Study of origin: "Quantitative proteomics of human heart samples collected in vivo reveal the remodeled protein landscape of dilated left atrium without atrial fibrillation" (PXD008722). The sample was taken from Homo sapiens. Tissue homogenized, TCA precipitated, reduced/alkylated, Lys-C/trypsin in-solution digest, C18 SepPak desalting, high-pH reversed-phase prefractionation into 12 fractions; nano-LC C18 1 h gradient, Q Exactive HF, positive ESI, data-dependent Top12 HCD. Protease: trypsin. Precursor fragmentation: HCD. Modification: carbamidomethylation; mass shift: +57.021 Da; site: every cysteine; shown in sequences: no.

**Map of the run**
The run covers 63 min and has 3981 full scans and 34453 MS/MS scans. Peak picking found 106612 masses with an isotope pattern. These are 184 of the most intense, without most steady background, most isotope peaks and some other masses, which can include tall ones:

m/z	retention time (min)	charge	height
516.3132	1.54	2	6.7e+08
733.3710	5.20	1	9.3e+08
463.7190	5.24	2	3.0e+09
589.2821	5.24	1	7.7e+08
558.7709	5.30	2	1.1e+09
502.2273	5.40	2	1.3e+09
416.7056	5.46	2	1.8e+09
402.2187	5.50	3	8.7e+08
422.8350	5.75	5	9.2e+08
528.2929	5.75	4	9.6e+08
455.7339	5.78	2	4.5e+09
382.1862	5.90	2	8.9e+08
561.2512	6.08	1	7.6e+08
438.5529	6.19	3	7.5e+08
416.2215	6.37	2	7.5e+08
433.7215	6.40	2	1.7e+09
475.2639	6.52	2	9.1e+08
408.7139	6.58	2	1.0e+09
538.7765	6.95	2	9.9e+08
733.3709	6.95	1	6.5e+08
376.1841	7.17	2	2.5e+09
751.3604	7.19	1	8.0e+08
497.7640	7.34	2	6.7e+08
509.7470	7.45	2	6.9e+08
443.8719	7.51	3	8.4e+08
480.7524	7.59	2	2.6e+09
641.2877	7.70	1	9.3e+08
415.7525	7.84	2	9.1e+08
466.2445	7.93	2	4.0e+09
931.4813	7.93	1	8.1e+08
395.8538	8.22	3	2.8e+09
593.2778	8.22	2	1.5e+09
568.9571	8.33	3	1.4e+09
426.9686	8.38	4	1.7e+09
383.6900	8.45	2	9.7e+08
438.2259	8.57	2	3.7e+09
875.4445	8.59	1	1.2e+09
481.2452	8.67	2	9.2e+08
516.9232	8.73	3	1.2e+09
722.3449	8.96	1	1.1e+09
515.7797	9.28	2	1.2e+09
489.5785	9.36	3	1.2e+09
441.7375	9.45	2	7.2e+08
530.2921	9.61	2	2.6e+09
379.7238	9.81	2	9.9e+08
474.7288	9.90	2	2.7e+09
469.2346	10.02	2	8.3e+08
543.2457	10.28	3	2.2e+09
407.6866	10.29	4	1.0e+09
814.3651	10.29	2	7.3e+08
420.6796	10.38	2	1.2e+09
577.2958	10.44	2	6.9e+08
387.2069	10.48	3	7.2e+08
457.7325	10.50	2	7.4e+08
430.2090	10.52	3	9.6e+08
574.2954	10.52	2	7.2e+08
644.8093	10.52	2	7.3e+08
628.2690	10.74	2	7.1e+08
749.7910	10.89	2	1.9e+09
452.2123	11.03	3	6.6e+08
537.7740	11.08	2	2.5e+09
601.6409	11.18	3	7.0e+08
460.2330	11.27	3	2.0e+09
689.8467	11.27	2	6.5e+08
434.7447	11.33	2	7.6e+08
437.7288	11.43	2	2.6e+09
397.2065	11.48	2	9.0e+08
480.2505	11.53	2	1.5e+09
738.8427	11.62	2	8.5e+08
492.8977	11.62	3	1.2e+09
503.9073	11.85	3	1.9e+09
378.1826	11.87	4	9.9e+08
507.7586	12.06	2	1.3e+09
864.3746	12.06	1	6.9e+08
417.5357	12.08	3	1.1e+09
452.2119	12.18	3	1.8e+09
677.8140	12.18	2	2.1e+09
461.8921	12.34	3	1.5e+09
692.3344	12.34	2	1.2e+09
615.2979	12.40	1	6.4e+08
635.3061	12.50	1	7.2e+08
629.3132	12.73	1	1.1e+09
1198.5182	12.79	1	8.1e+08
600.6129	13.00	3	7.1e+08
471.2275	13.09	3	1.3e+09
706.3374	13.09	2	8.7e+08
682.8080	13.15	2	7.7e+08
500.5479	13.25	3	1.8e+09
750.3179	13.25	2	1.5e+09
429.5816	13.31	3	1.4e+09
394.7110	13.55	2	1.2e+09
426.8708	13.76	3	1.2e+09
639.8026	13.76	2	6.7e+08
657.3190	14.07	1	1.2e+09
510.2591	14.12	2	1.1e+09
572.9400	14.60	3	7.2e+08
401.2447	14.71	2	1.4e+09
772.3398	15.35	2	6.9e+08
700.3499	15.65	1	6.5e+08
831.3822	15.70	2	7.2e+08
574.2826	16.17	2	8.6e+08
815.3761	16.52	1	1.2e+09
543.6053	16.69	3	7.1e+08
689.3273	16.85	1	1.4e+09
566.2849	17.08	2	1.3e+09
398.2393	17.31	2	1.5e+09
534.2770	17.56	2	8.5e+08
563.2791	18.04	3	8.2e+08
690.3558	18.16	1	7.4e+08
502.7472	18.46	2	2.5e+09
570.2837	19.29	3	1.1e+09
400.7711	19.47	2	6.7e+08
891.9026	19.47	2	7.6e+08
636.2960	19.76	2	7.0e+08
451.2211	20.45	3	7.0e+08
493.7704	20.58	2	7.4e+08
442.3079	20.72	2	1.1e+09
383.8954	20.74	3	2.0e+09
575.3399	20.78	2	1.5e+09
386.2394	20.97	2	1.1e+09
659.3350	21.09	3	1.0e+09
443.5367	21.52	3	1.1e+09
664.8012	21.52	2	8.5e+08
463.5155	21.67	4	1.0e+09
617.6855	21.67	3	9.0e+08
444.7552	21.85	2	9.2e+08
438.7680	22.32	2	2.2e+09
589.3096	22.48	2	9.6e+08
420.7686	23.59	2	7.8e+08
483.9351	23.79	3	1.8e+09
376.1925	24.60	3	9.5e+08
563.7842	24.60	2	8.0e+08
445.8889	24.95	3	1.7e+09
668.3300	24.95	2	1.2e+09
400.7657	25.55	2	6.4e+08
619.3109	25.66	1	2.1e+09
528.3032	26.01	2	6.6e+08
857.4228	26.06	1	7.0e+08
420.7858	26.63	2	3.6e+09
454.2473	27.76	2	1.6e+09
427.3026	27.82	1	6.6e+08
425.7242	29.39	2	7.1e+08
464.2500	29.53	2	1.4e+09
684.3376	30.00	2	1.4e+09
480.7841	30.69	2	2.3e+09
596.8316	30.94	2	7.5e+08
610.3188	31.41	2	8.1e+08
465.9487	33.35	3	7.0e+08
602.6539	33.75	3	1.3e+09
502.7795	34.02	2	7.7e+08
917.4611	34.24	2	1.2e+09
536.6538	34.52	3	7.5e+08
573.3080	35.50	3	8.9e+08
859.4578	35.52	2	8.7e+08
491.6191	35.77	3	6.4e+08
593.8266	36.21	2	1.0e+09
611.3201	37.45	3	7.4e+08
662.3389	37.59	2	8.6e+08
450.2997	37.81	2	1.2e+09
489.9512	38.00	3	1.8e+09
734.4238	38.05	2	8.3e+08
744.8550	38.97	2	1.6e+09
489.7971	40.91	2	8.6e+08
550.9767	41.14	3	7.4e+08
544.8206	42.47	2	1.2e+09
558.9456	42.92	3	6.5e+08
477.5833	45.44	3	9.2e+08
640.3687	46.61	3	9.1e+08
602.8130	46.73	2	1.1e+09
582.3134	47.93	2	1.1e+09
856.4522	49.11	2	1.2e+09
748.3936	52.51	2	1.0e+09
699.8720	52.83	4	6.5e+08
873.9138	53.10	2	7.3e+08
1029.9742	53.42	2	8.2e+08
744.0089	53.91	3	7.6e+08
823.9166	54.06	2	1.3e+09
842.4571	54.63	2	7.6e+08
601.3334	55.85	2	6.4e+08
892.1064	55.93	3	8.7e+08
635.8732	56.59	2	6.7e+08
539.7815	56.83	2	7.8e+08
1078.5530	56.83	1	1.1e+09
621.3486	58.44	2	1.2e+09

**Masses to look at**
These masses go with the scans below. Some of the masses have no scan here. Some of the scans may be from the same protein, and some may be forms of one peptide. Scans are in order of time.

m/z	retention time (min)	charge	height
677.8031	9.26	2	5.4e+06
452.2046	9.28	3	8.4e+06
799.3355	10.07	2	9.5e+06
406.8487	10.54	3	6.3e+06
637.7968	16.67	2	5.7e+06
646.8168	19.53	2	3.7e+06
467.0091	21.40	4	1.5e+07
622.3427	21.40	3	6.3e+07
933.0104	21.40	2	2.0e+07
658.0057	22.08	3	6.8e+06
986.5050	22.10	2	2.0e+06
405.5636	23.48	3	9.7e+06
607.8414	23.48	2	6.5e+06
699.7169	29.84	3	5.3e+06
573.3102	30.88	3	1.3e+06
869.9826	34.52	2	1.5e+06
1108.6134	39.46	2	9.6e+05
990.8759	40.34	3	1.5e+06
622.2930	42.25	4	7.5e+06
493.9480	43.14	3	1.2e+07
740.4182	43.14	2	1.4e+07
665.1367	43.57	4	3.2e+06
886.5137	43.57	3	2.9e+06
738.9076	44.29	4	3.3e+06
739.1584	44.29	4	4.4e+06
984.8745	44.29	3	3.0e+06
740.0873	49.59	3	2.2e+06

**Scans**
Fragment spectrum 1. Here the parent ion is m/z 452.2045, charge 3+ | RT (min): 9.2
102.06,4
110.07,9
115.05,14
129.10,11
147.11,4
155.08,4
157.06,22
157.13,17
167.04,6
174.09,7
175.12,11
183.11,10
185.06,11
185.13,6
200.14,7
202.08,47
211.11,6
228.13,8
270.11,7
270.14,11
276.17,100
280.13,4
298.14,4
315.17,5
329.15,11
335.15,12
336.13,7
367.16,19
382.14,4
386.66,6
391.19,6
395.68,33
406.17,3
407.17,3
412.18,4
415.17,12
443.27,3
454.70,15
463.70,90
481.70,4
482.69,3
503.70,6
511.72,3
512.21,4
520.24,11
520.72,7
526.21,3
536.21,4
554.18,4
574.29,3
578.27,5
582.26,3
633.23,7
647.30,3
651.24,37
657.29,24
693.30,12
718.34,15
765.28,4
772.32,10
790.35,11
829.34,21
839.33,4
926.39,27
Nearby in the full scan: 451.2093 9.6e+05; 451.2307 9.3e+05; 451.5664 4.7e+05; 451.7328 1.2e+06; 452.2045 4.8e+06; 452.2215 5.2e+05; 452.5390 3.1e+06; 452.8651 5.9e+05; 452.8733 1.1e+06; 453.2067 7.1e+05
Assigned peaks: y(1) = 175.12; y(2) = 276.17; y(3) = 391.19; y(4) = 520.24; y(5) = 657.29; y(5)(2+) = 329.15; y(6) = 772.32; y(6)(2+) = 386.66; y(7) = 829.34; y(7)(2+) = 415.17; y(8) = 926.39; y(8)(2+) = 463.70; y(9)(2+) = 520.72; b(2) = 202.08; b(3) = 315.17; y(7)-H2O(2+) = 406.17; y(8)-H2O(2+) = 454.70; y(9)-H2O(2+) = 511.72; y(9)-NH3(2+) = 512.21; b(2)-NH3 = 185.06; b(3)-NH3 = 298.14; b(4)-NH3 = 412.18; a(2) = 174.09; int PG = 155.08; int NL-CO = 200.14; int NL = 228.13; int PGD = 270.11; int DHE = 382.14; int PGDH = 407.17; int PGDHE = 536.21; int PGDHED = 651.24; immonium E = 102.06; immonium H = 110.07
Match: SNLNPGDHEDTR (99%)
From: A-kinase anchor protein SPHKAP (SPHKAP, Q2M3C7)

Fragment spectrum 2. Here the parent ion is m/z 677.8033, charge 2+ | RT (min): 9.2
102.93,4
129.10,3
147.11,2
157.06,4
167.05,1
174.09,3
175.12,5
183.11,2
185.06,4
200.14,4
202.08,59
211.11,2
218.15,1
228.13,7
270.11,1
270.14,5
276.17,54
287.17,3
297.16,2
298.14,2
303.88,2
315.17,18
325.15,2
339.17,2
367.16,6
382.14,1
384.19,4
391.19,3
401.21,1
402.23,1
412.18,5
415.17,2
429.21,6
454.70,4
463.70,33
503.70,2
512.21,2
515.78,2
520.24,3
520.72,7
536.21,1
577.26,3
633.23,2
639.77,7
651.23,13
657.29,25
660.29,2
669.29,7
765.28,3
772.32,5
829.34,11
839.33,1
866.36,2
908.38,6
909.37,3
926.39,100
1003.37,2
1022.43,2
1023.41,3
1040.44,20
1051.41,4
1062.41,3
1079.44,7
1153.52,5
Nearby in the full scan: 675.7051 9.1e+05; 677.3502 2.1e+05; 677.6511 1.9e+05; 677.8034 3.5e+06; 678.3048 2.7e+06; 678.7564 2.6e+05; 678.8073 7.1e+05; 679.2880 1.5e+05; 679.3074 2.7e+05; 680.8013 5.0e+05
Same neutral mass as scan 1, at another charge and at about the same time. Shared peaks include scan 1's y(4), y(5), y(6), y(7), y(7)(2+), y(8), y(8)(2+) and y(9)(2+).
Assigned peaks: y(1) = 175.12; y(2) = 276.17; y(3) = 391.19; y(4) = 520.24; y(5) = 657.29; y(6) = 772.32; y(7) = 829.34; y(7)(2+) = 415.17; y(8) = 926.39; y(8)(2+) = 463.70; y(9) = 1040.44; y(9)(2+) = 520.72; y(10) = 1153.52; y(10)(2+) = 577.26; b(2) = 202.08; b(3) = 315.17; b(4) = 429.21; b(10) = 1079.44; y(8)-H2O = 908.38; y(8)-NH3 = 909.37; y(8)-H2O(2+) = 454.70; y(9)-H2O = 1022.43; y(9)-NH3 = 1023.41; y(9)-NH3(2+) = 512.21; b(2)-NH3 = 185.06; b(3)-H2O = 297.16; b(3)-NH3 = 298.14; b(4)-NH3 = 412.18; b(10)-NH3 = 1062.41; a(2) = 174.09; a(3) = 287.17; a(4) = 401.21; precursor-NH3(2+) = 669.29; int NL-CO = 200.14; int NL = 228.13; int PGD = 270.11; int DHE = 382.14; int PGDHE = 536.21; int PGDHED = 651.23
Match: SNLNPGDHEDTR (99%)
From: A-kinase anchor protein SPHKAP (SPHKAP, Q2M3C7)

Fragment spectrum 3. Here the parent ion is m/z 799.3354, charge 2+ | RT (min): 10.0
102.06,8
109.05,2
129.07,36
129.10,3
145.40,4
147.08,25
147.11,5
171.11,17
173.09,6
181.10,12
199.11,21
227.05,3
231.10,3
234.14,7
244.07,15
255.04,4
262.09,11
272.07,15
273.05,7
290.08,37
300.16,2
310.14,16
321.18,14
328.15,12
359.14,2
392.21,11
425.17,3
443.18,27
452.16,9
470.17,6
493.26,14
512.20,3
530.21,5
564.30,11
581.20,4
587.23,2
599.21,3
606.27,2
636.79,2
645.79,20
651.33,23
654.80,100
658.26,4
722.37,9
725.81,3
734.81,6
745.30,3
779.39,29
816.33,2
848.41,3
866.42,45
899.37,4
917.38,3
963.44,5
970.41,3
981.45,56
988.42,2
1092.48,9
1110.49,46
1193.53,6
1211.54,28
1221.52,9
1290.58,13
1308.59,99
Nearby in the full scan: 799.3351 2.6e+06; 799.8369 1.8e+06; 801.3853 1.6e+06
Assigned peaks: y(1) = 147.11; y(2) = 234.14; y(3) = 321.18; y(4) = 392.21; y(5) = 493.26; y(6) = 564.30; y(7) = 651.33; y(8) = 722.37; y(9) = 779.39; y(10) = 866.42; y(11) = 981.45; y(12) = 1110.49; y(13) = 1211.54; y(13)(2+) = 606.27; y(14) = 1308.59; y(14)(2+) = 654.80; y(15)(2+) = 734.81; b(2) = 290.08; y(1)-H2O = 129.10; y(10)-H2O = 848.41; y(11)-H2O = 963.44; y(12)-H2O = 1092.48; y(13)-H2O = 1193.53; y(14)-H2O = 1290.58; y(14)-H2O(2+) = 645.79; y(15)-H2O(2+) = 725.81; b(2)-H2O = 272.07; b(4)-H2O = 470.17; b(5)-H2O = 599.21; a(1) = 102.06; a(2) = 262.09; a(3) = 359.14; int GA = 129.07; int PT-CO = 171.11; int AT = 173.09; int PT-H2O = 181.10; int PT = 199.11; int TE = 231.10; int PTE-H2O = 310.14; int PTE = 328.15; int PTED = 443.18; int PTEDS = 530.21; int PTEDSG = 587.23
Match: ECPTEDSGASATASSK (99%)
From: Nascent polypeptide-associated complex subunit alpha, muscle-specific form (NACA, E9PAV3)

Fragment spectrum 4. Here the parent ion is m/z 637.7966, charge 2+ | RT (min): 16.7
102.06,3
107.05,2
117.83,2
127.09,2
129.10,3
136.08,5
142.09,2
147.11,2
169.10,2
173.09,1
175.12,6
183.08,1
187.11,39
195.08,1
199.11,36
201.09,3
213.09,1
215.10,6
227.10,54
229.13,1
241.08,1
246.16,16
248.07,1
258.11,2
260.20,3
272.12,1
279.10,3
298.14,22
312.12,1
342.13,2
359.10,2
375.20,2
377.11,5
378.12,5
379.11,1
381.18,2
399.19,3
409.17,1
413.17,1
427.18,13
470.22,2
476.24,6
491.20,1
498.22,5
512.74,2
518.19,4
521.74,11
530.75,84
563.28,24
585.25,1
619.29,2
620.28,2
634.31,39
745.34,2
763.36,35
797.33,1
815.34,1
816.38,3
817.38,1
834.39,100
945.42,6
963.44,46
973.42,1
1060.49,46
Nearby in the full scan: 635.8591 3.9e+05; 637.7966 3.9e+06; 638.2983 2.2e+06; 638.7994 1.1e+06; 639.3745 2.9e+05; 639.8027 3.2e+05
Assigned peaks: y(1) = 175.12; y(2) = 246.16; y(3) = 375.20; y(4) = 476.24; y(5) = 563.28; y(6) = 634.31; y(7) = 763.36; y(8) = 834.39; y(9) = 963.44; y(10) = 1060.49; y(10)(2+) = 530.75; b(2) = 215.10; y(2)-NH3 = 229.13; y(7)-H2O = 745.34; y(8)-H2O = 816.38; y(9)-H2O = 945.42; y(10)-H2O(2+) = 521.74; a(2) = 187.11; int EA-CO = 173.09; int EA-H2O = 183.08; int PE-CO = 199.11; int EA = 201.09; int PE = 227.10; int AEA = 272.12; int PEA = 298.14; int PEAE = 427.18; int PEAEA = 498.22; int PEAEAS = 585.25; immonium E = 102.06
Match: DVPEAEASTEAR (99%)
From: A-kinase anchor protein SPHKAP (SPHKAP, Q2M3C7)

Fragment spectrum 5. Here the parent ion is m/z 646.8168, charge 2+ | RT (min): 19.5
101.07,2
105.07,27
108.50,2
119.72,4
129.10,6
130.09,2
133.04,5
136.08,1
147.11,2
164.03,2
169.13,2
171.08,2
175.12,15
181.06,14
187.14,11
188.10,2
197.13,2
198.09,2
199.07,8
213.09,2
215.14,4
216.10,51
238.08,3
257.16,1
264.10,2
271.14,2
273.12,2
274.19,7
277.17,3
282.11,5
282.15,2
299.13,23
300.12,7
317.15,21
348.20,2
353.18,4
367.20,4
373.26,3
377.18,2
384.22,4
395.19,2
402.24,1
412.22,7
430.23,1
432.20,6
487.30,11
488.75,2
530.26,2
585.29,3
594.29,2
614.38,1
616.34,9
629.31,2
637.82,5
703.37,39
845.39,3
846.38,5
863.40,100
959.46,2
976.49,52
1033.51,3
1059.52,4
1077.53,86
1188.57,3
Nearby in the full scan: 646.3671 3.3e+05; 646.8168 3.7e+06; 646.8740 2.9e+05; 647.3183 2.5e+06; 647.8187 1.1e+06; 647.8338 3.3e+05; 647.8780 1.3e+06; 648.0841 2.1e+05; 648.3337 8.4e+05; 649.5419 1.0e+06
Assigned peaks: y(1) = 175.12; y(2) = 274.19; y(3) = 373.26; y(4) = 487.30; y(5) = 616.34; y(6) = 703.37; y(7) = 863.40; y(7)(2+) = 432.20; y(8) = 976.49; y(8)(2+) = 488.75; y(9) = 1077.53; b(2) = 216.10; b(3) = 317.15; b(4) = 430.23; y(2)-NH3 = 257.16; y(7)-H2O = 845.39; y(7)-NH3 = 846.38; y(8)-NH3 = 959.46; y(9)-H2O = 1059.52; y(9)-H2O(2+) = 530.26; y(10)-NH3 = 1188.57; y(10)-H2O(2+) = 594.29; b(2)-H2O = 198.09; b(2)-NH3 = 199.07; b(3)-H2O = 299.13; b(3)-NH3 = 300.12; b(4)-H2O = 412.22; a(2) = 188.10; a(4) = 402.24; precursor-H2O(2+) = 637.82; int TL-CO = 187.14; int TL-H2O = 197.13; int TL = 215.14; immonium Q = 101.07; immonium C(cam) = 133.04
Match: SQTLCSENVVR (99%)
From: A-kinase anchor protein SPHKAP (SPHKAP, Q2M3C7)

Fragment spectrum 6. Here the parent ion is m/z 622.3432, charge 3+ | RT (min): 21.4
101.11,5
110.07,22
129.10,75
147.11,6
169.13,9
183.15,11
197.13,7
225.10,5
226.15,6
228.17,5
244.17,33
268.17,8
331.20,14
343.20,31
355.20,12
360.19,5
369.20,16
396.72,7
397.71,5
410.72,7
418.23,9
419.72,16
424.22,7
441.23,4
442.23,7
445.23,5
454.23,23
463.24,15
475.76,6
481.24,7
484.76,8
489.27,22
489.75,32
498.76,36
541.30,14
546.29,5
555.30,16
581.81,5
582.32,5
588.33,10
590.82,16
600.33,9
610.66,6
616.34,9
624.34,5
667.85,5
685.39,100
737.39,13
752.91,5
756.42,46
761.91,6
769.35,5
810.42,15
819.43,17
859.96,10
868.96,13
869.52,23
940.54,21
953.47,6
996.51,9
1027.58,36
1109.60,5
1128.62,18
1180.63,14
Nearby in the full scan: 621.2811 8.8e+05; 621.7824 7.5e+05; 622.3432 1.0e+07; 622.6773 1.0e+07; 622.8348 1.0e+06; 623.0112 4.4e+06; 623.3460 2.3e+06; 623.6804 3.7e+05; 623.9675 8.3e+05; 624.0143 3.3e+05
Assigned peaks: y(1) = 147.11; y(2) = 244.17; y(3) = 331.20; y(4) = 418.23; y(5) = 489.27; y(6) = 588.33; y(7) = 685.39; y(8) = 756.42; y(9) = 869.52; y(10) = 940.54; y(11) = 1027.58; y(12) = 1128.62; y(16)(2+) = 761.91; y(17)(2+) = 819.43; y(18)(2+) = 868.96; b(2) = 228.17; b(3) = 343.20; b(6) = 600.33; b(7) = 737.39; b(7)(2+) = 369.20; b(8)(2+) = 419.72; b(9)(2+) = 463.24; b(10) = 996.51; b(10)(2+) = 498.76; b(11) = 1109.60; b(11)(2+) = 555.30; b(12) = 1180.63; b(12)(2+) = 590.82; b(18)(2+) = 859.96; y(1)-H2O = 129.10; y(2)-H2O = 226.15; y(13)-H2O(2+) = 624.34; y(14)-H2O(2+) = 667.85; y(16)-H2O(2+) = 752.91; y(17)-H2O(2+) = 810.42; b(6)-H2O = 582.32; b(7)-H2O(2+) = 360.19; b(8)-H2O(2+) = 410.72; b(9)-H2O(2+) = 454.23; b(10)-H2O(2+) = 489.75; b(11)-H2O(2+) = 546.29; b(12)-H2O(2+) = 581.81; a(1) = 101.11; precursor-H2O(3+) = 616.34; int PV-CO = 169.13; int PV = 197.13; int SH = 225.10; int APV = 268.17; int PVASS = 442.23; immonium H = 110.07
Match: KVDGISHTSALAPVASSPK (99%)
From: Nascent polypeptide-associated complex subunit alpha, muscle-specific form (NACA, E9PAV3)

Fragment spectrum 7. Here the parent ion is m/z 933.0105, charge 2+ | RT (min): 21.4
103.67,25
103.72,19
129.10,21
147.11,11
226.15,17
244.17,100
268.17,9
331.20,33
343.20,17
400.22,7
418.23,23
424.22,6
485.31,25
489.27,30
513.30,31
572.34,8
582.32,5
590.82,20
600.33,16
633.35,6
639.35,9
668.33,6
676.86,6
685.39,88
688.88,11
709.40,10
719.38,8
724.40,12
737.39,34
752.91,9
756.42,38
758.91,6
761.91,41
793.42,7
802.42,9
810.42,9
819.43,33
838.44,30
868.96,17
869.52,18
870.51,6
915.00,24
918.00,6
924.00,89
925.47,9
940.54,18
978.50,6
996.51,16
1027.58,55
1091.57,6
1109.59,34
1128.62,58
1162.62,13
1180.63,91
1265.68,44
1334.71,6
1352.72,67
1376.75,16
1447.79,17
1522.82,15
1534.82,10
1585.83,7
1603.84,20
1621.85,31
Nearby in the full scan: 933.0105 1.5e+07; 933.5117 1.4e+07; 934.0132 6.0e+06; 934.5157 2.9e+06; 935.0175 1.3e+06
Same neutral mass as scan 6, at another charge and at about the same time. Recurring here: scan 6's y(7), y(8), y(10), y(11), y(12), y(16)(2+), y(17)(2+) and y(18)(2+).
Assigned peaks: y(1) = 147.11; y(2) = 244.17; y(3) = 331.20; y(4) = 418.23; y(5) = 489.27; y(7) = 685.39; y(8) = 756.42; y(10) = 940.54; y(11) = 1027.58; y(12) = 1128.62; y(13) = 1265.68; y(13)(2+) = 633.35; y(14) = 1352.72; y(14)(2+) = 676.86; y(16) = 1522.82; y(16)(2+) = 761.91; y(17)(2+) = 819.43; y(18)(2+) = 868.96; b(3) = 343.20; b(4) = 400.22; b(5) = 513.30; b(6) = 600.33; b(7) = 737.39; b(8) = 838.44; b(9) = 925.47; b(10) = 996.51; b(11) = 1109.59; b(12) = 1180.63; b(12)(2+) = 590.82; b(13)(2+) = 639.35; b(14) = 1376.75; b(14)(2+) = 688.88; b(15) = 1447.79; b(15)(2+) = 724.40; b(16) = 1534.82; b(17) = 1621.85; y(1)-H2O = 129.10; y(2)-H2O = 226.15; y(14)-H2O = 1334.71; y(16)-H2O(2+) = 752.91; y(17)-H2O(2+) = 810.42; b(6)-H2O = 582.32; b(7)-H2O = 719.38; b(10)-H2O = 978.50; b(12)-H2O = 1162.62; b(16)-H2O(2+) = 758.91; b(17)-H2O = 1603.84; b(17)-H2O(2+) = 802.42; a(5) = 485.31; a(6) = 572.34; a(7) = 709.40; precursor-H2O(2+) = 924.00; int APV = 268.17
Match: KVDGISHTSALAPVASSPK (99%)
From: Nascent polypeptide-associated complex subunit alpha, muscle-specific form (NACA, E9PAV3)

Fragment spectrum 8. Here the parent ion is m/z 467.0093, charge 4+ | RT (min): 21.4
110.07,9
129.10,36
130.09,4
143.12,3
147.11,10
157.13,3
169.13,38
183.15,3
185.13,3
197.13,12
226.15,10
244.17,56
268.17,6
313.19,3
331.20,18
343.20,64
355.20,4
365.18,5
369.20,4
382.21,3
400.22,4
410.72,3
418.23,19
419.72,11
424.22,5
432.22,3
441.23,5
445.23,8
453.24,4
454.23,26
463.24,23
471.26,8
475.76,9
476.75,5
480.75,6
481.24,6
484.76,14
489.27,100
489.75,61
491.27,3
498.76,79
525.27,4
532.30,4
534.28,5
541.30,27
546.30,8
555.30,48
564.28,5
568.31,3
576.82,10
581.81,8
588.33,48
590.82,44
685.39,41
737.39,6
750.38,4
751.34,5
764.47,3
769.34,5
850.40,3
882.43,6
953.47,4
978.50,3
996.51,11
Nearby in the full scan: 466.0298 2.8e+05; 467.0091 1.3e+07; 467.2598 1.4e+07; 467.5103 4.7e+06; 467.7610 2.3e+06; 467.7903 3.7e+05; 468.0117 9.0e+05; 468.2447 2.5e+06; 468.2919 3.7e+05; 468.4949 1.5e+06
Same neutral mass as scan 6, at another charge and at about the same time. The peaks in common include that scan's b(12)(2+), y(1), y(2), y(3), y(4), y(5), y(6) and y(7).
Assigned peaks: y(1) = 147.11; y(2) = 244.17; y(3) = 331.20; y(4) = 418.23; y(5) = 489.27; y(6) = 588.33; y(7) = 685.39; b(3) = 343.20; b(4) = 400.22; b(7) = 737.39; b(7)(2+) = 369.20; b(8)(2+) = 419.72; b(9)(2+) = 463.24; b(10) = 996.51; b(10)(2+) = 498.76; b(11)(2+) = 555.30; b(12)(2+) = 590.82; y(1)-H2O = 129.10; y(1)-NH3 = 130.09; y(2)-H2O = 226.15; y(3)-H2O = 313.19; y(5)-H2O = 471.26; b(4)-H2O = 382.21; b(8)-H2O(2+) = 410.72; b(9)-H2O(2+) = 454.23; b(10)-H2O = 978.50; b(10)-H2O(2+) = 489.75; b(11)-H2O(2+) = 546.30; b(12)-H2O(2+) = 581.81; int AL-CO = 157.13; int PV-CO = 169.13; int AL = 185.13; int PV = 197.13; int APV = 268.17; immonium H = 110.07
Match: KVDGISHTSALAPVASSPK (99%)
From: Nascent polypeptide-associated complex subunit alpha, muscle-specific form (NACA, E9PAV3)

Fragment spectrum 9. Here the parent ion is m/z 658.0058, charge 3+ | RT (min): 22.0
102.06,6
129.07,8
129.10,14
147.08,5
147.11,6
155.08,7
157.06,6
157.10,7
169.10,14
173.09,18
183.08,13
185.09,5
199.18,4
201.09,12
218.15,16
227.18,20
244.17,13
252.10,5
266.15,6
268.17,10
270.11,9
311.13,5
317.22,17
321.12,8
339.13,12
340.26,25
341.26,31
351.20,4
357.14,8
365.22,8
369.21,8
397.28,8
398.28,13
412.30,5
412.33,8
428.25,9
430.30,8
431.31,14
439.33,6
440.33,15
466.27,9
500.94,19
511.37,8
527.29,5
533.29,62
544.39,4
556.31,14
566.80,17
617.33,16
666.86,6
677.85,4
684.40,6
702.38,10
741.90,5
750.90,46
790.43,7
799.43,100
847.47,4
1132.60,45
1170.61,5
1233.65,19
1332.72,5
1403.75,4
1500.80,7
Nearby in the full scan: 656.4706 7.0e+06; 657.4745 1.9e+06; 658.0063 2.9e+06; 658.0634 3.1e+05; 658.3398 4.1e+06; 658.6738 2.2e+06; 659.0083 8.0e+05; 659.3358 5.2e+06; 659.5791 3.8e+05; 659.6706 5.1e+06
Assigned peaks: y(1) = 147.11; y(2) = 244.17; y(4) = 428.25; y(6) = 556.31; y(7) = 684.40; y(8) = 847.47; y(11) = 1132.60; y(11)(2+) = 566.80; y(12) = 1233.65; y(12)(2+) = 617.33; y(13) = 1332.72; y(13)(2+) = 666.86; y(14) = 1403.75; y(14)(2+) = 702.38; y(15) = 1500.80; y(15)(2+) = 750.90; y(16)(2+) = 799.43; b(2) = 201.09; y(1)-H2O = 129.10; y(3)-H2O(2+) = 157.10; y(15)-H2O(2+) = 741.90; y(16)-H2O(2+) = 790.43; b(2)-H2O = 183.08; b(3)-H2O = 270.11; b(4)-H2O = 357.14; a(1) = 102.06; a(2) = 173.09; int GA = 129.07; int PA = 169.10; int SP = 185.09; int PPA = 266.15; int PAV = 268.17; int PPAV = 365.22; int PAVT = 369.21; int PPAVT = 466.27
Match: EASSPPAVTPSTYKGAPSPK (99%)
From: Nascent polypeptide-associated complex subunit alpha, muscle-specific form (NACA, E9PAV3)

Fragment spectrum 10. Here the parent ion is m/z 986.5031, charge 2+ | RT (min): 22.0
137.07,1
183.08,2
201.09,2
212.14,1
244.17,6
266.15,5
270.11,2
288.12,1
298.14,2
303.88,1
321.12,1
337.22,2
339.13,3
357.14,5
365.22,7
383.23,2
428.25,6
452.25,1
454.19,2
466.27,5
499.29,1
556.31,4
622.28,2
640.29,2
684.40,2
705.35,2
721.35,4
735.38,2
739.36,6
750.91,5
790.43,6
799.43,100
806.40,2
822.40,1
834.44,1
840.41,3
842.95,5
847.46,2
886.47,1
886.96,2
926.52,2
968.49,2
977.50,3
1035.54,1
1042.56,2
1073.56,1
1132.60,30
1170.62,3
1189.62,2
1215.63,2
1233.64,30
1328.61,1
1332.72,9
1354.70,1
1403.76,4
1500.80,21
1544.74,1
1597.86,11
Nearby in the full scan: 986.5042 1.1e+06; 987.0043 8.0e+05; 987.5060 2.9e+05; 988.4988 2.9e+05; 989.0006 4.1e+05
The same neutral mass as scan 9, in a different charge state and at about the same time. Shared peaks include that scan's y(8), y(11), y(12), y(13), y(14), y(15), y(15)(2+) and y(16)(2+).
Assigned peaks: y(2) = 244.17; y(4) = 428.25; y(5) = 499.29; y(6) = 556.31; y(7) = 684.40; y(8) = 847.46; y(10) = 1035.54; y(11) = 1132.60; y(12) = 1233.64; y(13) = 1332.72; y(14) = 1403.76; y(15) = 1500.80; y(15)(2+) = 750.91; y(16) = 1597.86; y(16)(2+) = 799.43; y(17)(2+) = 842.95; y(18)(2+) = 886.47; b(2) = 201.09; b(3) = 288.12; b(7) = 640.29; b(8) = 739.36; b(9) = 840.41; b(16) = 1544.74; y(12)-H2O = 1215.63; y(16)-H2O(2+) = 790.43; b(2)-H2O = 183.08; b(3)-H2O = 270.11; b(4)-H2O = 357.14; b(5)-H2O = 454.19; b(7)-H2O = 622.28; b(8)-H2O = 721.35; b(9)-H2O = 822.40; precursor-H2O(2+) = 977.50; int PPA = 266.15; int PPAV = 365.22; int PPAVT = 466.27; y(18)(2+)+i = 886.96
Match: EASSPPAVTPSTYKGAPSPK (99%)
From: Nascent polypeptide-associated complex subunit alpha, muscle-specific form (NACA, E9PAV3)

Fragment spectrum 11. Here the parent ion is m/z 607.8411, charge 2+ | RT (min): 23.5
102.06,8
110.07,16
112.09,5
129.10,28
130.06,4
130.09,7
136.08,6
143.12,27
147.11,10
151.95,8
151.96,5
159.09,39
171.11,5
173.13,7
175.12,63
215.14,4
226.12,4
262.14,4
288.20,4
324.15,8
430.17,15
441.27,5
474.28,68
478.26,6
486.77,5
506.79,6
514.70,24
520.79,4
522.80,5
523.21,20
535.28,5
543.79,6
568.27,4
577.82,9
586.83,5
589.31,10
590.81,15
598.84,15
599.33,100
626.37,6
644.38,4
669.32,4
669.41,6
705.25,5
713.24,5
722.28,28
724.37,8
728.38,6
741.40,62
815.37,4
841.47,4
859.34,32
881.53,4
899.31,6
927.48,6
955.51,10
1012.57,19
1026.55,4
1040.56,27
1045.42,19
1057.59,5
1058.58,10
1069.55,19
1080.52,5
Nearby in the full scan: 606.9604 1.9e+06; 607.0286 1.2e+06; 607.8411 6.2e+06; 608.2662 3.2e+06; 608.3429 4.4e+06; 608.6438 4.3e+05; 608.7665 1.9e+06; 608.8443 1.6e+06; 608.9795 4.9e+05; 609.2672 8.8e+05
Assigned peaks: y(1) = 175.12; y(2) = 288.20; y(3) = 474.28; y(4) = 589.31; y(7)(2+) = 486.77; y(8)(2+) = 543.79; b(5) = 626.37; b(6) = 741.40; b(7) = 927.48; b(8) = 1040.56; b(8)(2+) = 520.79; y(5)-NH3 = 728.38; y(6)-NH3 = 841.47; y(7)-NH3 = 955.51; y(7)-NH3(2+) = 478.26; y(8)-NH3 = 1069.55; y(8)-NH3(2+) = 535.28; b(2)-NH3 = 226.12; b(6)-NH3 = 724.37; a(8) = 1012.57; precursor-H2O(2+) = 598.84; precursor-NH3(2+) = 599.33; immonium R-NH3 = 112.09; immonium W = 159.09
Match: KNNLRDWLR (99%)
From: Large ribosomal subunit protein eL22 (RPL22, P35268) (or a close relative)

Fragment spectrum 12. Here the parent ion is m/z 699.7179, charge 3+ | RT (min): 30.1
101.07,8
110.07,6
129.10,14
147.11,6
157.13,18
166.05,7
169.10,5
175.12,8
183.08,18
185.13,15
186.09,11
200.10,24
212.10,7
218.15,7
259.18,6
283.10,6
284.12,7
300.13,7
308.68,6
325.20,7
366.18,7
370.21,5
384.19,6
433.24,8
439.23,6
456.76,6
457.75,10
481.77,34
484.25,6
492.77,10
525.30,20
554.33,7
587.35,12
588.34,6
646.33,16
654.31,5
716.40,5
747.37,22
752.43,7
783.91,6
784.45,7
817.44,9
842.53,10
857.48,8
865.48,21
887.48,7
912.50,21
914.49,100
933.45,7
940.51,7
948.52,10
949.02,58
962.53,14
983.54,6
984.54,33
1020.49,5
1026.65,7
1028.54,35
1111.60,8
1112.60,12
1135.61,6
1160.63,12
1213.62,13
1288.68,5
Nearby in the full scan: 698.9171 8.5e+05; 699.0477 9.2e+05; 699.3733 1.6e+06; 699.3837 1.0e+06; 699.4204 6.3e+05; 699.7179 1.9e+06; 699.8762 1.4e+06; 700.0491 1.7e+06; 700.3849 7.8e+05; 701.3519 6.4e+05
Assigned peaks: y(1) = 147.11; y(5) = 525.30; y(9) = 865.48; y(9)(2+) = 433.24; y(10) = 962.53; y(10)(2+) = 481.77; y(12) = 1160.63; y(14) = 1288.68; y(18)(2+) = 857.48; b(3) = 212.10; b(5) = 384.19; b(13) = 1135.61; y(1)-H2O = 129.10; y(21)-NH3(2+) = 983.54; b(5)-H2O = 366.18
Match: GGPATPSLKGAPTPPAATPPSPK (90%)
From: Nascent polypeptide-associated complex subunit alpha, muscle-specific form (NACA, E9PAV3)

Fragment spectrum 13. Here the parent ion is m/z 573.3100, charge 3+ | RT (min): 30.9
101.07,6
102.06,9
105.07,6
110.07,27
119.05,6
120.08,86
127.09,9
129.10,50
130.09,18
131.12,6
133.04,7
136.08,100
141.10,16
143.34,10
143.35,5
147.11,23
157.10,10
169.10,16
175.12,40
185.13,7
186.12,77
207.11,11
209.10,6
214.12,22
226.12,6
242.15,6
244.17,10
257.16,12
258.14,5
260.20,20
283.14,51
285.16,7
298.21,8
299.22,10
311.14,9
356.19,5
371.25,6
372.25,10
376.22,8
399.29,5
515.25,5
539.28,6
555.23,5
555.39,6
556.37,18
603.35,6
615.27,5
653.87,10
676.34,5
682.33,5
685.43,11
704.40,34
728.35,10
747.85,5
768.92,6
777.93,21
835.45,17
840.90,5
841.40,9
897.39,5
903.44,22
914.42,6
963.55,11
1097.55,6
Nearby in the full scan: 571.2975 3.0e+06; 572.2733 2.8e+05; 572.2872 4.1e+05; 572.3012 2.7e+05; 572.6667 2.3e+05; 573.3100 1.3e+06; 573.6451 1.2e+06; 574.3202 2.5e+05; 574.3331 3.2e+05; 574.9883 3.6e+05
Assigned peaks: y(1) = 147.11; y(2) = 260.20; y(7) = 835.45; y(8) = 963.55; y(10)(2+) = 603.35; y(11)(2+) = 653.87; y(12)(2+) = 704.40; y(13)(2+) = 777.93; b(2) = 311.14; y(1)-H2O = 129.10; y(1)-NH3 = 130.09; y(13)-H2O(2+) = 768.92; a(2) = 283.14; int KG = 186.12; immonium E = 102.06; immonium F = 120.08; immonium Y = 136.08
Match: YFTTNKKGEIFELK (99%)
From: AP-2 complex subunit beta (AP2B1, P63010)
Likely also present: NVADTNLEGVD, charge 2, m/z 573.77; its peaks: b(2) = 214.12; b(3) = 285.16; b(6) = 615.27; b(7) = 728.35; b(9) = 914.42

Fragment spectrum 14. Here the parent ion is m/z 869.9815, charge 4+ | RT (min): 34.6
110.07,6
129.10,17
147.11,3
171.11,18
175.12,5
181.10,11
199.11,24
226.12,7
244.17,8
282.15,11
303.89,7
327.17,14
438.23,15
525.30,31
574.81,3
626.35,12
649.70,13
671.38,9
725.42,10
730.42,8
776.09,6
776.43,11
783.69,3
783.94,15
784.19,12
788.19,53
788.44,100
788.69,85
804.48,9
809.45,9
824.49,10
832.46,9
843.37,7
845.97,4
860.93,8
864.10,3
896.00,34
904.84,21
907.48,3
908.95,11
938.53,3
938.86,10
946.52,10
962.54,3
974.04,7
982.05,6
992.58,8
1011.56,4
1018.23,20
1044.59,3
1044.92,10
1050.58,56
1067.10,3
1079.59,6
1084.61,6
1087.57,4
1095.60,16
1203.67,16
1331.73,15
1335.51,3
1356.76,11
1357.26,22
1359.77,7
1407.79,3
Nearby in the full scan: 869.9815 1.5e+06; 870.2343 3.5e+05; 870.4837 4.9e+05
Assigned peaks: y(1) = 147.11; y(2) = 244.17; y(5) = 525.30; y(6) = 626.35; y(7) = 725.42; y(8) = 824.49; y(10) = 992.58; y(12) = 1203.67; y(14) = 1331.73; y(15)(2+) = 730.42; y(18)(2+) = 896.00; y(19)(2+) = 946.52; y(20)(2+) = 982.05; y(22)(2+) = 1067.10; y(23)(2+) = 1095.60; y(28)(2+) = 1356.76; y(28)(3+) = 904.84; y(29)(3+) = 938.53; y(32)(3+) = 1018.23; y(33)(3+) = 1050.58; b(3) = 226.12; b(4) = 327.17; y(1)-H2O = 129.10; b(18)-H2O(2+) = 783.94; int PPS = 282.15; int PPAAT = 438.23; immonium H = 110.07; y(29)(3+)+i = 938.86; y(28)(2+)+i = 1357.26
Match: GAPTPPAATPPSLKGGLATPPHKGAPNPAVVTPPSPK isolated at M+1 (99%)
From: Nascent polypeptide-associated complex subunit alpha, muscle-specific form (NACA, E9PAV3)

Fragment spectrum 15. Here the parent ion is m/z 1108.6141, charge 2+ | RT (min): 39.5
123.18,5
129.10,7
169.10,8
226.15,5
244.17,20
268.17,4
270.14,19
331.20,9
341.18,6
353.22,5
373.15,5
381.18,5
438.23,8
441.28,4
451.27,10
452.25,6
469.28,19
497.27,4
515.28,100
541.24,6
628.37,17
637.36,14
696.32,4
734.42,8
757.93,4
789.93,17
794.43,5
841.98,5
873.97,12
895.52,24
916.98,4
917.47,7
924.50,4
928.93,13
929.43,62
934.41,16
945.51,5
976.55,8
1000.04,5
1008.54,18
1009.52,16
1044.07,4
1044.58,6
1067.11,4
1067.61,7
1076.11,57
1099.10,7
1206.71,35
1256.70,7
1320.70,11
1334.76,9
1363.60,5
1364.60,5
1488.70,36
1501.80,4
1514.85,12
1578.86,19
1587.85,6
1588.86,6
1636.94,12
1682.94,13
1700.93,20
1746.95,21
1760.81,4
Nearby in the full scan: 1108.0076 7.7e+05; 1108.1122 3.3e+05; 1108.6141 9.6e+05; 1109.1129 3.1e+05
Assigned peaks: y(2) = 244.17; y(3) = 331.20; y(5) = 515.28; y(6) = 628.37; y(9) = 895.52; y(12) = 1206.71; y(14) = 1334.76; y(16) = 1578.86; y(16)(2+) = 789.93; y(18) = 1746.95; y(18)(2+) = 873.97; y(19)(2+) = 924.50; y(21)(2+) = 1008.54; y(22)(2+) = 1044.07; b(5) = 469.28; b(7) = 637.36; b(8) = 734.42; b(11) = 1009.52; b(14) = 1320.70; b(17) = 1587.85; b(17)(2+) = 794.43; b(18) = 1700.93; y(1)-H2O = 129.10; y(2)-H2O = 226.15; y(5)-H2O = 497.27; y(16)-CH4SO = 1514.85; y(16)-CH4SO(2+) = 757.93; y(18)-CH4SO(2+) = 841.98; y(21)-CH4SO(2+) = 976.55; y(21)-NH3(2+) = 1000.04; b(5)-H2O = 451.27; b(5)-NH3 = 452.25; b(11)-CH4SO = 945.51; b(14)-CH4SO = 1256.70; b(18)-CH4SO = 1636.94; b(18)-H2O = 1682.94; a(5) = 441.28; precursor-CH4SO(2+) = 1076.11; precursor-H2O(2+) = 1099.10; int AP = 169.10; int PAV = 268.17; int PAT = 270.14; int APAT = 341.18; int APM[+15.9949]G = 373.15; int PATPA = 438.23; int PAPM[+15.9949]GA = 541.24; b(17)+i = 1588.86
Match: KAPATPAPM[+15.9949]GAPTLPAVIPSSPK isolated at M+1 (98%)
From: Nascent polypeptide-associated complex subunit alpha, muscle-specific form (NACA, E9PAV3)

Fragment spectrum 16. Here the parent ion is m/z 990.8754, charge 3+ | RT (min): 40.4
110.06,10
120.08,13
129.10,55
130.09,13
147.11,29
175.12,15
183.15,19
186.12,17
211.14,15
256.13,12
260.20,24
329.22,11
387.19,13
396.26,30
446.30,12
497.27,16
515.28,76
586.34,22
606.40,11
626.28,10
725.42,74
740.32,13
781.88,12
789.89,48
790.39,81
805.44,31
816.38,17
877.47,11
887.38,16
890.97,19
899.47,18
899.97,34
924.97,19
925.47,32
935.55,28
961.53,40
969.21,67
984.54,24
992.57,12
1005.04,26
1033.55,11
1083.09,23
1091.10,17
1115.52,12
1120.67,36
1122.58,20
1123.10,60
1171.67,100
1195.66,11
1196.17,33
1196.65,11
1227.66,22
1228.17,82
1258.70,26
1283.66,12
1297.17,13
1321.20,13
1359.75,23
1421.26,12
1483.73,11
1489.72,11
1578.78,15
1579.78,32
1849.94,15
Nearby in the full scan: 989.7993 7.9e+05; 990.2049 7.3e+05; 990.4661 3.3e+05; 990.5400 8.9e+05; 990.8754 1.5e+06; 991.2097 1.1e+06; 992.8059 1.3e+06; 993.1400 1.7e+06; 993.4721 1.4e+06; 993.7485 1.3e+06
Assigned peaks: y(1) = 147.11; y(2) = 260.20; y(4) = 446.30; y(8) = 805.44; y(10) = 961.53; y(12) = 1171.67; y(12)(2+) = 586.34; y(13) = 1258.70; y(14) = 1359.75; y(19)(2+) = 924.97; y(25)(2+) = 1227.66; b(3) = 329.22; b(5) = 515.28; b(7) = 725.42; b(9) = 935.55; b(10) = 992.57; b(11) = 1120.67; b(18)(2+) = 899.47; y(1)-H2O = 129.10; y(1)-NH3 = 130.09; y(25)-CH4SO(2+) = 1195.66; y(26)-NH3(2+) = 1283.66; b(5)-H2O = 497.27; b(18)-NH3(2+) = 890.97; b(27)-NH3(2+) = 1297.17; precursor-NH3(3+) = 984.54; int PL-CO = 183.15; int GK = 186.12; int PL = 211.14; int PAS = 256.13; int SLGE = 387.19; int PIGK = 396.26; int PLPIGK = 606.40; b(18)(2+)+i = 899.97; y(19)(2+)+i = 925.47; y(25)-CH4SO(2+)+i = 1196.17; y(25)(2+)+i = 1228.17
Match: KSLGEPLPIGKPASSM[+15.9949]TSPLGVNSSASVIK isolated at M+2 (85%)
From: Nascent polypeptide-associated complex subunit alpha, muscle-specific form (NACA, E9PAV3)

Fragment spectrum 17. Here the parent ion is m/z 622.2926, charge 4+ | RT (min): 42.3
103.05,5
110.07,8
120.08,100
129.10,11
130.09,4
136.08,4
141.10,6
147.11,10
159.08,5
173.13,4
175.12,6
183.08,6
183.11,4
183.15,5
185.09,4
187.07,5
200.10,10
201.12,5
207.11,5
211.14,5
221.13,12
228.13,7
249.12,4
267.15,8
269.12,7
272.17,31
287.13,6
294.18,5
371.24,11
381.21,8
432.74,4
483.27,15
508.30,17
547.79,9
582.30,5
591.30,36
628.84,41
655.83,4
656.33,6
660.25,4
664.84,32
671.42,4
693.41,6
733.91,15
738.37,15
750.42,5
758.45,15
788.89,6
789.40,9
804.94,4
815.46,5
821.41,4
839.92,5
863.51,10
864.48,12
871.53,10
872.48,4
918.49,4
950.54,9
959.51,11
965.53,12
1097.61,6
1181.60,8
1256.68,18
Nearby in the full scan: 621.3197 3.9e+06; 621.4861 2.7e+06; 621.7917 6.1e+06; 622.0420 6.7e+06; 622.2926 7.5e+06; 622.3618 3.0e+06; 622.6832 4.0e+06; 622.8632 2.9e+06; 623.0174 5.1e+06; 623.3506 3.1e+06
Assigned peaks: y(1) = 175.12; y(2) = 272.17; y(3) = 371.24; y(4) = 508.30; y(6) = 693.41; y(8) = 864.48; y(8)(2+) = 432.74; y(9) = 965.53; y(9)(2+) = 483.27; y(10)(2+) = 547.79; y(11) = 1181.60; y(11)(2+) = 591.30; y(12)(2+) = 664.84; y(13)(2+) = 738.37; y(14)(2+) = 788.89; b(2) = 228.13; b(6) = 660.25; y(11)-H2O(2+) = 582.30; y(12)-H2O(2+) = 655.83; int TG = 159.08; int FT-CO = 221.13; int FT = 249.12; immonium H = 110.07; immonium F = 120.08; y(12)-H2O(2+)+i = 656.33; y(14)(2+)+i = 789.40
Match: INDDDSFTTFFSETGNGKHVPR isolated at M+2 (99%)
From: Tubulin alpha-8 chain (TUBA8, Q9NY65)

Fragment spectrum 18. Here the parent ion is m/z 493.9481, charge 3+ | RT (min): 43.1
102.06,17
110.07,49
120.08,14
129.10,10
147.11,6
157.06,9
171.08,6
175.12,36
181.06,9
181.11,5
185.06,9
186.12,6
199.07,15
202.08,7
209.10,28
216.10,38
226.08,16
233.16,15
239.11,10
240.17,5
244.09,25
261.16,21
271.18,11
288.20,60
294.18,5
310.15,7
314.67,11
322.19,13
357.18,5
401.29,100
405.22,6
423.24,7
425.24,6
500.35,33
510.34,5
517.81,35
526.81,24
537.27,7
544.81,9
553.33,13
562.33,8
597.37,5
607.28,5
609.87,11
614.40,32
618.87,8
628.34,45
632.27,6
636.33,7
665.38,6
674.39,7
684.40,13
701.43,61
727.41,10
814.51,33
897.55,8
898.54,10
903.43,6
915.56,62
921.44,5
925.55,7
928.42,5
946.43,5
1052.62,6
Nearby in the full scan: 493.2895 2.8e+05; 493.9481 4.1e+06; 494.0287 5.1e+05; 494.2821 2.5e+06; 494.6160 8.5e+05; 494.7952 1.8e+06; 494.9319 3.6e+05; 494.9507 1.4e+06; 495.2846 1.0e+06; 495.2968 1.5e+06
Assigned peaks: y(1) = 175.12; y(2) = 288.20; y(3) = 401.29; y(4) = 500.35; y(5) = 614.40; y(6) = 701.43; y(7) = 814.51; y(8) = 915.56; y(9) = 1052.62; y(9)(2+) = 526.81; y(10)(2+) = 562.33; y(11)(2+) = 618.87; b(2) = 244.09; b(3) = 357.18; y(2)-NH3 = 271.18; y(5)-NH3 = 597.37; y(6)-NH3 = 684.40; y(8)-H2O = 897.55; y(8)-NH3 = 898.54; y(9)-H2O(2+) = 517.81; y(10)-H2O(2+) = 553.33; y(11)-H2O(2+) = 609.87; y(12)-H2O(2+) = 674.39; b(2)-H2O = 226.08; a(2) = 216.10; int AH-CO = 181.11; int SN = 202.08; int AH = 209.10; int HT = 239.11; int AHT = 310.15; int LAH = 322.19; int LAHT = 423.24; immonium E = 102.06; immonium H = 110.07
Match: NELAHTLSNVILR (99%)
From: A-kinase anchor protein SPHKAP (SPHKAP, Q2M3C7)

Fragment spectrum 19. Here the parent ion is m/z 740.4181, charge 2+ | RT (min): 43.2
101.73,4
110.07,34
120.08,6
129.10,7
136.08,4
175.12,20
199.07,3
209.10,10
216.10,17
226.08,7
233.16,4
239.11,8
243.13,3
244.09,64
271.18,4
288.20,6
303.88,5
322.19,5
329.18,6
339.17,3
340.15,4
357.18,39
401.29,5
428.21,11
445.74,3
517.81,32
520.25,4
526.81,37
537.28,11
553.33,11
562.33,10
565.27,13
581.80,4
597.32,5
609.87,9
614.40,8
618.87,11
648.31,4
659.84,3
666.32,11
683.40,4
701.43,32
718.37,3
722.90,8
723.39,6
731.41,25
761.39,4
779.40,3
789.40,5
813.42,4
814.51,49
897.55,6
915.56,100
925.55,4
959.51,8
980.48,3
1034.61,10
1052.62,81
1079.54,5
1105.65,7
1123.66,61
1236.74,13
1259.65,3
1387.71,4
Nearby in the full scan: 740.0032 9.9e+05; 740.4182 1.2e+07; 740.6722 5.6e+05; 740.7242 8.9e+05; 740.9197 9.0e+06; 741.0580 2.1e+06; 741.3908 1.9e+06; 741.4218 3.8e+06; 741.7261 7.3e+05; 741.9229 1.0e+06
The same neutral mass as scan 18, at another charge and at about the same time. Shared peaks include that scan's y(5), y(6), y(7), y(8), y(9), y(9)(2+), y(10)(2+) and y(11)(2+).
Assigned peaks: y(1) = 175.12; y(2) = 288.20; y(3) = 401.29; y(5) = 614.40; y(6) = 701.43; y(7) = 814.51; y(8) = 915.56; y(9) = 1052.62; y(9)(2+) = 526.81; y(10) = 1123.66; y(10)(2+) = 562.33; y(11) = 1236.74; y(11)(2+) = 618.87; y(12)(2+) = 683.40; b(2) = 244.09; b(3) = 357.18; b(4) = 428.21; b(5) = 565.27; b(6) = 666.32; b(7) = 779.40; b(9) = 980.48; b(10) = 1079.54; y(2)-NH3 = 271.18; y(8)-H2O = 897.55; y(9)-H2O = 1034.61; y(9)-H2O(2+) = 517.81; y(10)-H2O = 1105.65; y(10)-H2O(2+) = 553.33; y(11)-H2O(2+) = 609.87; b(2)-H2O = 226.08; b(3)-H2O = 339.17; b(3)-NH3 = 340.15; b(6)-H2O = 648.31; b(7)-H2O = 761.39; a(2) = 216.10; a(3) = 329.18; a(5) = 537.28; precursor-H2O(2+) = 731.41; int AH = 209.10; int HT = 239.11; int EL = 243.13; int LAH = 322.19; immonium H = 110.07
Match: NELAHTLSNVILR (99%)
From: A-kinase anchor protein SPHKAP (SPHKAP, Q2M3C7)

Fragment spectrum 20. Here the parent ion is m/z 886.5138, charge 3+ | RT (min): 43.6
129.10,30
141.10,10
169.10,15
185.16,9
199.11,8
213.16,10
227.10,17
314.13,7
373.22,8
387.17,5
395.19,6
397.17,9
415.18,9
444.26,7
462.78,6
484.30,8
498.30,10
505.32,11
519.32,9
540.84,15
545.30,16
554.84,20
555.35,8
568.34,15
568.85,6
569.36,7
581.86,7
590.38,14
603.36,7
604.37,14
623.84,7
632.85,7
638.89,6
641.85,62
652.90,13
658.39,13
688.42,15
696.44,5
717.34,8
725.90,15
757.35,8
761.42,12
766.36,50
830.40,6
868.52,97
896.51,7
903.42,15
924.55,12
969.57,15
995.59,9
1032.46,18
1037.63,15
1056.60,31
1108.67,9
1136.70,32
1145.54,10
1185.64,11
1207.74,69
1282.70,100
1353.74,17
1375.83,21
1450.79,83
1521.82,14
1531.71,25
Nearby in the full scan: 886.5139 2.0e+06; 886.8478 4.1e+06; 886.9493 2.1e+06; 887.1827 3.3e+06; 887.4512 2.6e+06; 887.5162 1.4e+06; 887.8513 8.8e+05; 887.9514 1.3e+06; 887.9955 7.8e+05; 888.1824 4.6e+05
Assigned peaks: y(3) = 373.22; y(4) = 444.26; y(5) = 545.30; y(6) = 658.39; y(8) = 868.52; y(9) = 969.57; y(10) = 1056.60; y(11) = 1185.64; y(12) = 1282.70; y(12)(2+) = 641.85; y(13) = 1353.74; y(14) = 1450.79; y(14)(2+) = 725.90; y(15) = 1521.82; y(15)(2+) = 761.42; b(6) = 568.34; b(7) = 696.44; b(9) = 924.55; b(9)(2+) = 462.78; b(10) = 1037.63; b(10)(2+) = 519.32; b(11) = 1136.70; b(11)(2+) = 568.85; b(12) = 1207.74; b(12)(2+) = 604.37; b(13)(2+) = 652.90; b(14) = 1375.83; b(14)(2+) = 688.42; y(12)-H2O(2+) = 632.85; b(2)-NH3 = 169.10; int VL-CO = 185.16; int PT = 199.11; int VL = 213.16; int PE = 227.10; int PES = 314.13; int PAPE = 395.19; int PEST = 415.18; b(11)(2+)+i = 569.36
Match: KGPTALKEVLVAPAPESTPIITAPTR (99%)
From: Nascent polypeptide-associated complex subunit alpha, muscle-specific form (NACA, E9PAV3)
Likely also present: LKPGTMIEWGNNWAR, charge 2, m/z 886.95; its peaks: y(6) = 717.34; y(7) = 903.42; y(8) = 1032.46; y(9) = 1145.54; y(13) = 1531.71

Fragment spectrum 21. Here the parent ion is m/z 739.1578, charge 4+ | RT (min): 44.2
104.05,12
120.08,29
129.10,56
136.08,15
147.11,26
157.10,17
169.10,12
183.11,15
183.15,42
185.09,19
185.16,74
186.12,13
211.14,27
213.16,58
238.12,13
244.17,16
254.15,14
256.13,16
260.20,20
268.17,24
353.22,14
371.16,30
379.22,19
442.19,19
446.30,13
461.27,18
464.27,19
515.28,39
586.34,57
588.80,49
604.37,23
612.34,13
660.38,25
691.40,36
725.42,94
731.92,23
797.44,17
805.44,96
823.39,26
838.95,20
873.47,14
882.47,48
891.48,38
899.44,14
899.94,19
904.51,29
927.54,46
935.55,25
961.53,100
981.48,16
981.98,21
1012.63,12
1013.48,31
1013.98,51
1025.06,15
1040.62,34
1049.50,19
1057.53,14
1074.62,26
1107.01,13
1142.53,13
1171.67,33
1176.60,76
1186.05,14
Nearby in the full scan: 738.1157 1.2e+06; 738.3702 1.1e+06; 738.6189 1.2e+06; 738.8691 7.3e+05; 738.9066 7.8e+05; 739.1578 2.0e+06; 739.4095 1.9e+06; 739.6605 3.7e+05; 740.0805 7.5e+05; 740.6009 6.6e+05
Assigned peaks: y(1) = 147.11; y(2) = 260.20; y(4) = 446.30; y(6) = 604.37; y(7) = 691.40; y(8) = 805.44; y(9) = 904.51; y(10) = 961.53; y(11) = 1074.62; y(12) = 1171.67; y(12)(2+) = 586.34; b(5) = 515.28; b(6) = 612.34; b(7) = 725.42; b(9) = 935.55; b(15)(2+) = 731.92; b(16)(2+) = 797.44; b(18)(2+) = 891.48; b(21)(2+) = 1025.06; y(1)-H2O = 129.10; b(17)-H2O(2+) = 838.95; b(18)-H2O(2+) = 882.47; int GV = 157.10; int PA = 169.10; int PL-CO = 183.15; int SP = 185.09; int VI-CO = 185.16; int GK = 186.12; int PL = 211.14; int VI = 213.16; int PAS-H2O = 238.12; int PAS = 256.13; int PIG = 268.17; immonium M = 104.05
Match: KSLGEPLPIGKPASSMTSPLGVNSSASVIK isolated at M+1 (99%)
From: Nascent polypeptide-associated complex subunit alpha, muscle-specific form (NACA, E9PAV3)

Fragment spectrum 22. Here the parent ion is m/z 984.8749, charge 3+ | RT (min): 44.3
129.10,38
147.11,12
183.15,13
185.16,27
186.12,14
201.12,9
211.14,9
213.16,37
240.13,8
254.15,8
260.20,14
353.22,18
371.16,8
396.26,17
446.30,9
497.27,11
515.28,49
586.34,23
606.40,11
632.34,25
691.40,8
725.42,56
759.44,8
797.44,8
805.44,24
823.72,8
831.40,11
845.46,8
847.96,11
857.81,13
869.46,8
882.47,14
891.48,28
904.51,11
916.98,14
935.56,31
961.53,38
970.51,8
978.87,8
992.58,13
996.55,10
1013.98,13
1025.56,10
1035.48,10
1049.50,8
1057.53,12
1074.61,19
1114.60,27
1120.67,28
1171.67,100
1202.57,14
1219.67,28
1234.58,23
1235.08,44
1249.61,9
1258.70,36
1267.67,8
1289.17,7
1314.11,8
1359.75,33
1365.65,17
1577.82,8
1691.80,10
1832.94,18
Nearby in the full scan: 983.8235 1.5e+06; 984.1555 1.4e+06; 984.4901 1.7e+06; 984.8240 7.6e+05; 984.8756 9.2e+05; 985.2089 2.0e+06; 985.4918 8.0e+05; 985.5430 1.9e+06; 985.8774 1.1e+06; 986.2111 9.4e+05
Assigned peaks: y(1) = 147.11; y(2) = 260.20; y(4) = 446.30; y(7) = 691.40; y(8) = 805.44; y(9) = 904.51; y(10) = 961.53; y(11) = 1074.61; y(12) = 1171.67; y(12)(2+) = 586.34; y(13) = 1258.70; y(14) = 1359.75; y(16) = 1577.82; y(19) = 1832.94; y(19)(2+) = 916.98; y(23)(2+) = 1114.60; y(25)(2+) = 1219.67; b(5) = 515.28; b(7) = 725.42; b(9) = 935.56; b(10) = 992.58; b(11) = 1120.67; b(16)(2+) = 797.44; b(17)(2+) = 847.96; b(18)(2+) = 891.48; b(20)(2+) = 996.55; y(1)-H2O = 129.10; b(5)-H2O = 497.27; b(18)-H2O(2+) = 882.47; b(27)-NH3(2+) = 1289.17; precursor-H2O(3+) = 978.87; int PL-CO = 183.15; int VI-CO = 185.16; int GK = 186.12; int SL = 201.12; int PL = 211.14; int VI = 213.16; int PIGK = 396.26; int PLPIGK = 606.40
Match: KSLGEPLPIGKPASSMTSPLGVNSSASVIK (99%)
From: Nascent polypeptide-associated complex subunit alpha, muscle-specific form (NACA, E9PAV3)

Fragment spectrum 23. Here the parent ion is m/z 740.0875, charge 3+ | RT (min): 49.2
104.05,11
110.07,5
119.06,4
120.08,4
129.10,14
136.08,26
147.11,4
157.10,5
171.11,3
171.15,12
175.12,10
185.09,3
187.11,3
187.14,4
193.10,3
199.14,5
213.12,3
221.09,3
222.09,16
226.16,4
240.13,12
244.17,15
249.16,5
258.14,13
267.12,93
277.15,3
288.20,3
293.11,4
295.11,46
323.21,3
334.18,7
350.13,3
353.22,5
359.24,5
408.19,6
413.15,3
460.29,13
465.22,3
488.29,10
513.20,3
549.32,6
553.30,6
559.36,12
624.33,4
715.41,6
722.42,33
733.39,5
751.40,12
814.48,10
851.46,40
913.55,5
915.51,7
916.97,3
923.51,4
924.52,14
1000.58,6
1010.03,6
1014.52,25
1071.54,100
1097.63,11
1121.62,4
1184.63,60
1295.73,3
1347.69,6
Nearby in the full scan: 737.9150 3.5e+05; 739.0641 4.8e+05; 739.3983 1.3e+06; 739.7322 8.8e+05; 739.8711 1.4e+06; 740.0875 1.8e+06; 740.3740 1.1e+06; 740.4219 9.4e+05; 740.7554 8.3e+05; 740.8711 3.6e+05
Assigned peaks: y(1) = 147.11; y(2) = 244.17; y(4) = 488.29; y(6) = 715.41; y(7) = 814.48; y(8) = 913.55; y(9) = 1000.58; y(10) = 1097.63; y(10)(2+) = 549.32; y(12) = 1295.73; y(17)(2+) = 924.52; b(2) = 157.10; b(3) = 258.14; b(9) = 923.51; b(11) = 1121.62; y(2)-H2O = 226.16; y(17)-H2O(2+) = 915.51; b(3)-H2O = 240.13; b(4)-H2O = 353.22; a(2) = 129.10; immonium F = 120.08
Match: GVTLPPKETPTPSVVNLPFPK (99%)
From: Nascent polypeptide-associated complex subunit alpha, muscle-specific form (NACA, E9PAV3)
Likely also present: MYLGYEYVTAIR, charge 2, m/z 739.87; its peaks: y(1) = 175.12; y(2) = 288.20; b(2) = 295.11; y(3) = 359.24; b(3) = 408.19; y(4) = 460.29; b(4) = 465.22; y(5) = 559.36; y(6) = 722.42; y(7) = 851.46; y(8) = 1014.52; y(9) = 1071.54; y(10) = 1184.63; y(11) = 1347.69

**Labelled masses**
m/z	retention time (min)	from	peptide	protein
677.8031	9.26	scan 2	SNLNPGDHEDTR	SPHKAP
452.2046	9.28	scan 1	SNLNPGDHEDTR	SPHKAP
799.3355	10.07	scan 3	ECPTEDSGASATASSK	NACA
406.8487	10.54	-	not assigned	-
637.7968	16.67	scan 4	DVPEAEASTEAR	SPHKAP
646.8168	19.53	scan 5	SQTLCSENVVR	SPHKAP
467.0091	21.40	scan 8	KVDGISHTSALAPVASSPK	NACA
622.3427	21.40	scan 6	KVDGISHTSALAPVASSPK	NACA
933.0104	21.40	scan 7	KVDGISHTSALAPVASSPK	NACA
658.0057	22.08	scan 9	EASSPPAVTPSTYKGAPSPK	NACA
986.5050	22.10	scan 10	EASSPPAVTPSTYKGAPSPK	NACA
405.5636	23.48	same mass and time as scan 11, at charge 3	KNNLRDWLR	RPL22 (or a close relative)
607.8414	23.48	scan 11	KNNLRDWLR	RPL22 (or a close relative)
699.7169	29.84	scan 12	GGPATPSLKGAPTPPAATPPSPK	NACA
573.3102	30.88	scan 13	YFTTNKKGEIFELK	AP2B1
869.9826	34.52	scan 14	GAPTPPAATPPSLKGGLATPPHKGAPNPAVVTPPSPK isolated at M+1	NACA
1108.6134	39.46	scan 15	KAPATPAPM[+15.9949]GAPTLPAVIPSSPK isolated at M+1	NACA
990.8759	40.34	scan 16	KSLGEPLPIGKPASSM[+15.9949]TSPLGVNSSASVIK isolated at M+2	NACA
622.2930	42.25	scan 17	INDDDSFTTFFSETGNGKHVPR isolated at M+2	TUBA8
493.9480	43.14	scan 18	NELAHTLSNVILR	SPHKAP
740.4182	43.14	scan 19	NELAHTLSNVILR	SPHKAP
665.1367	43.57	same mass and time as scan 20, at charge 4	KGPTALKEVLVAPAPESTPIITAPTR	NACA
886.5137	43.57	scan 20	KGPTALKEVLVAPAPESTPIITAPTR	NACA
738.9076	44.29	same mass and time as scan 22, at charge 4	KSLGEPLPIGKPASSMTSPLGVNSSASVIK	NACA
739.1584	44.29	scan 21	KSLGEPLPIGKPASSMTSPLGVNSSASVIK isolated at M+1	NACA
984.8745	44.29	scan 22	KSLGEPLPIGKPASSMTSPLGVNSSASVIK	NACA
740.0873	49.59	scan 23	GVTLPPKETPTPSVVNLPFPK	NACA

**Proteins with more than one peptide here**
- Scans 1, 2, 4, 5, 18 and 19: 4 peptides of A-kinase anchor protein SPHKAP (SPHKAP, Q2M3C7). These scans cover residues 364-375, 654-677 and 1490-1501 of its 1700 residues.
- Scans 3, 6, 7, 8, 9, 10, 12, 14, 15, 16, 20, 21, 22 and 23: 9 peptides of Nascent polypeptide-associated complex subunit alpha, muscle-specific form (NACA, E9PAV3). These scans cover residues 593-622, 750-784, 877-897, 1069-1091, 1262-1298, 1492-1514, 1578-1597 and 1676-1701 of its 2078 residues.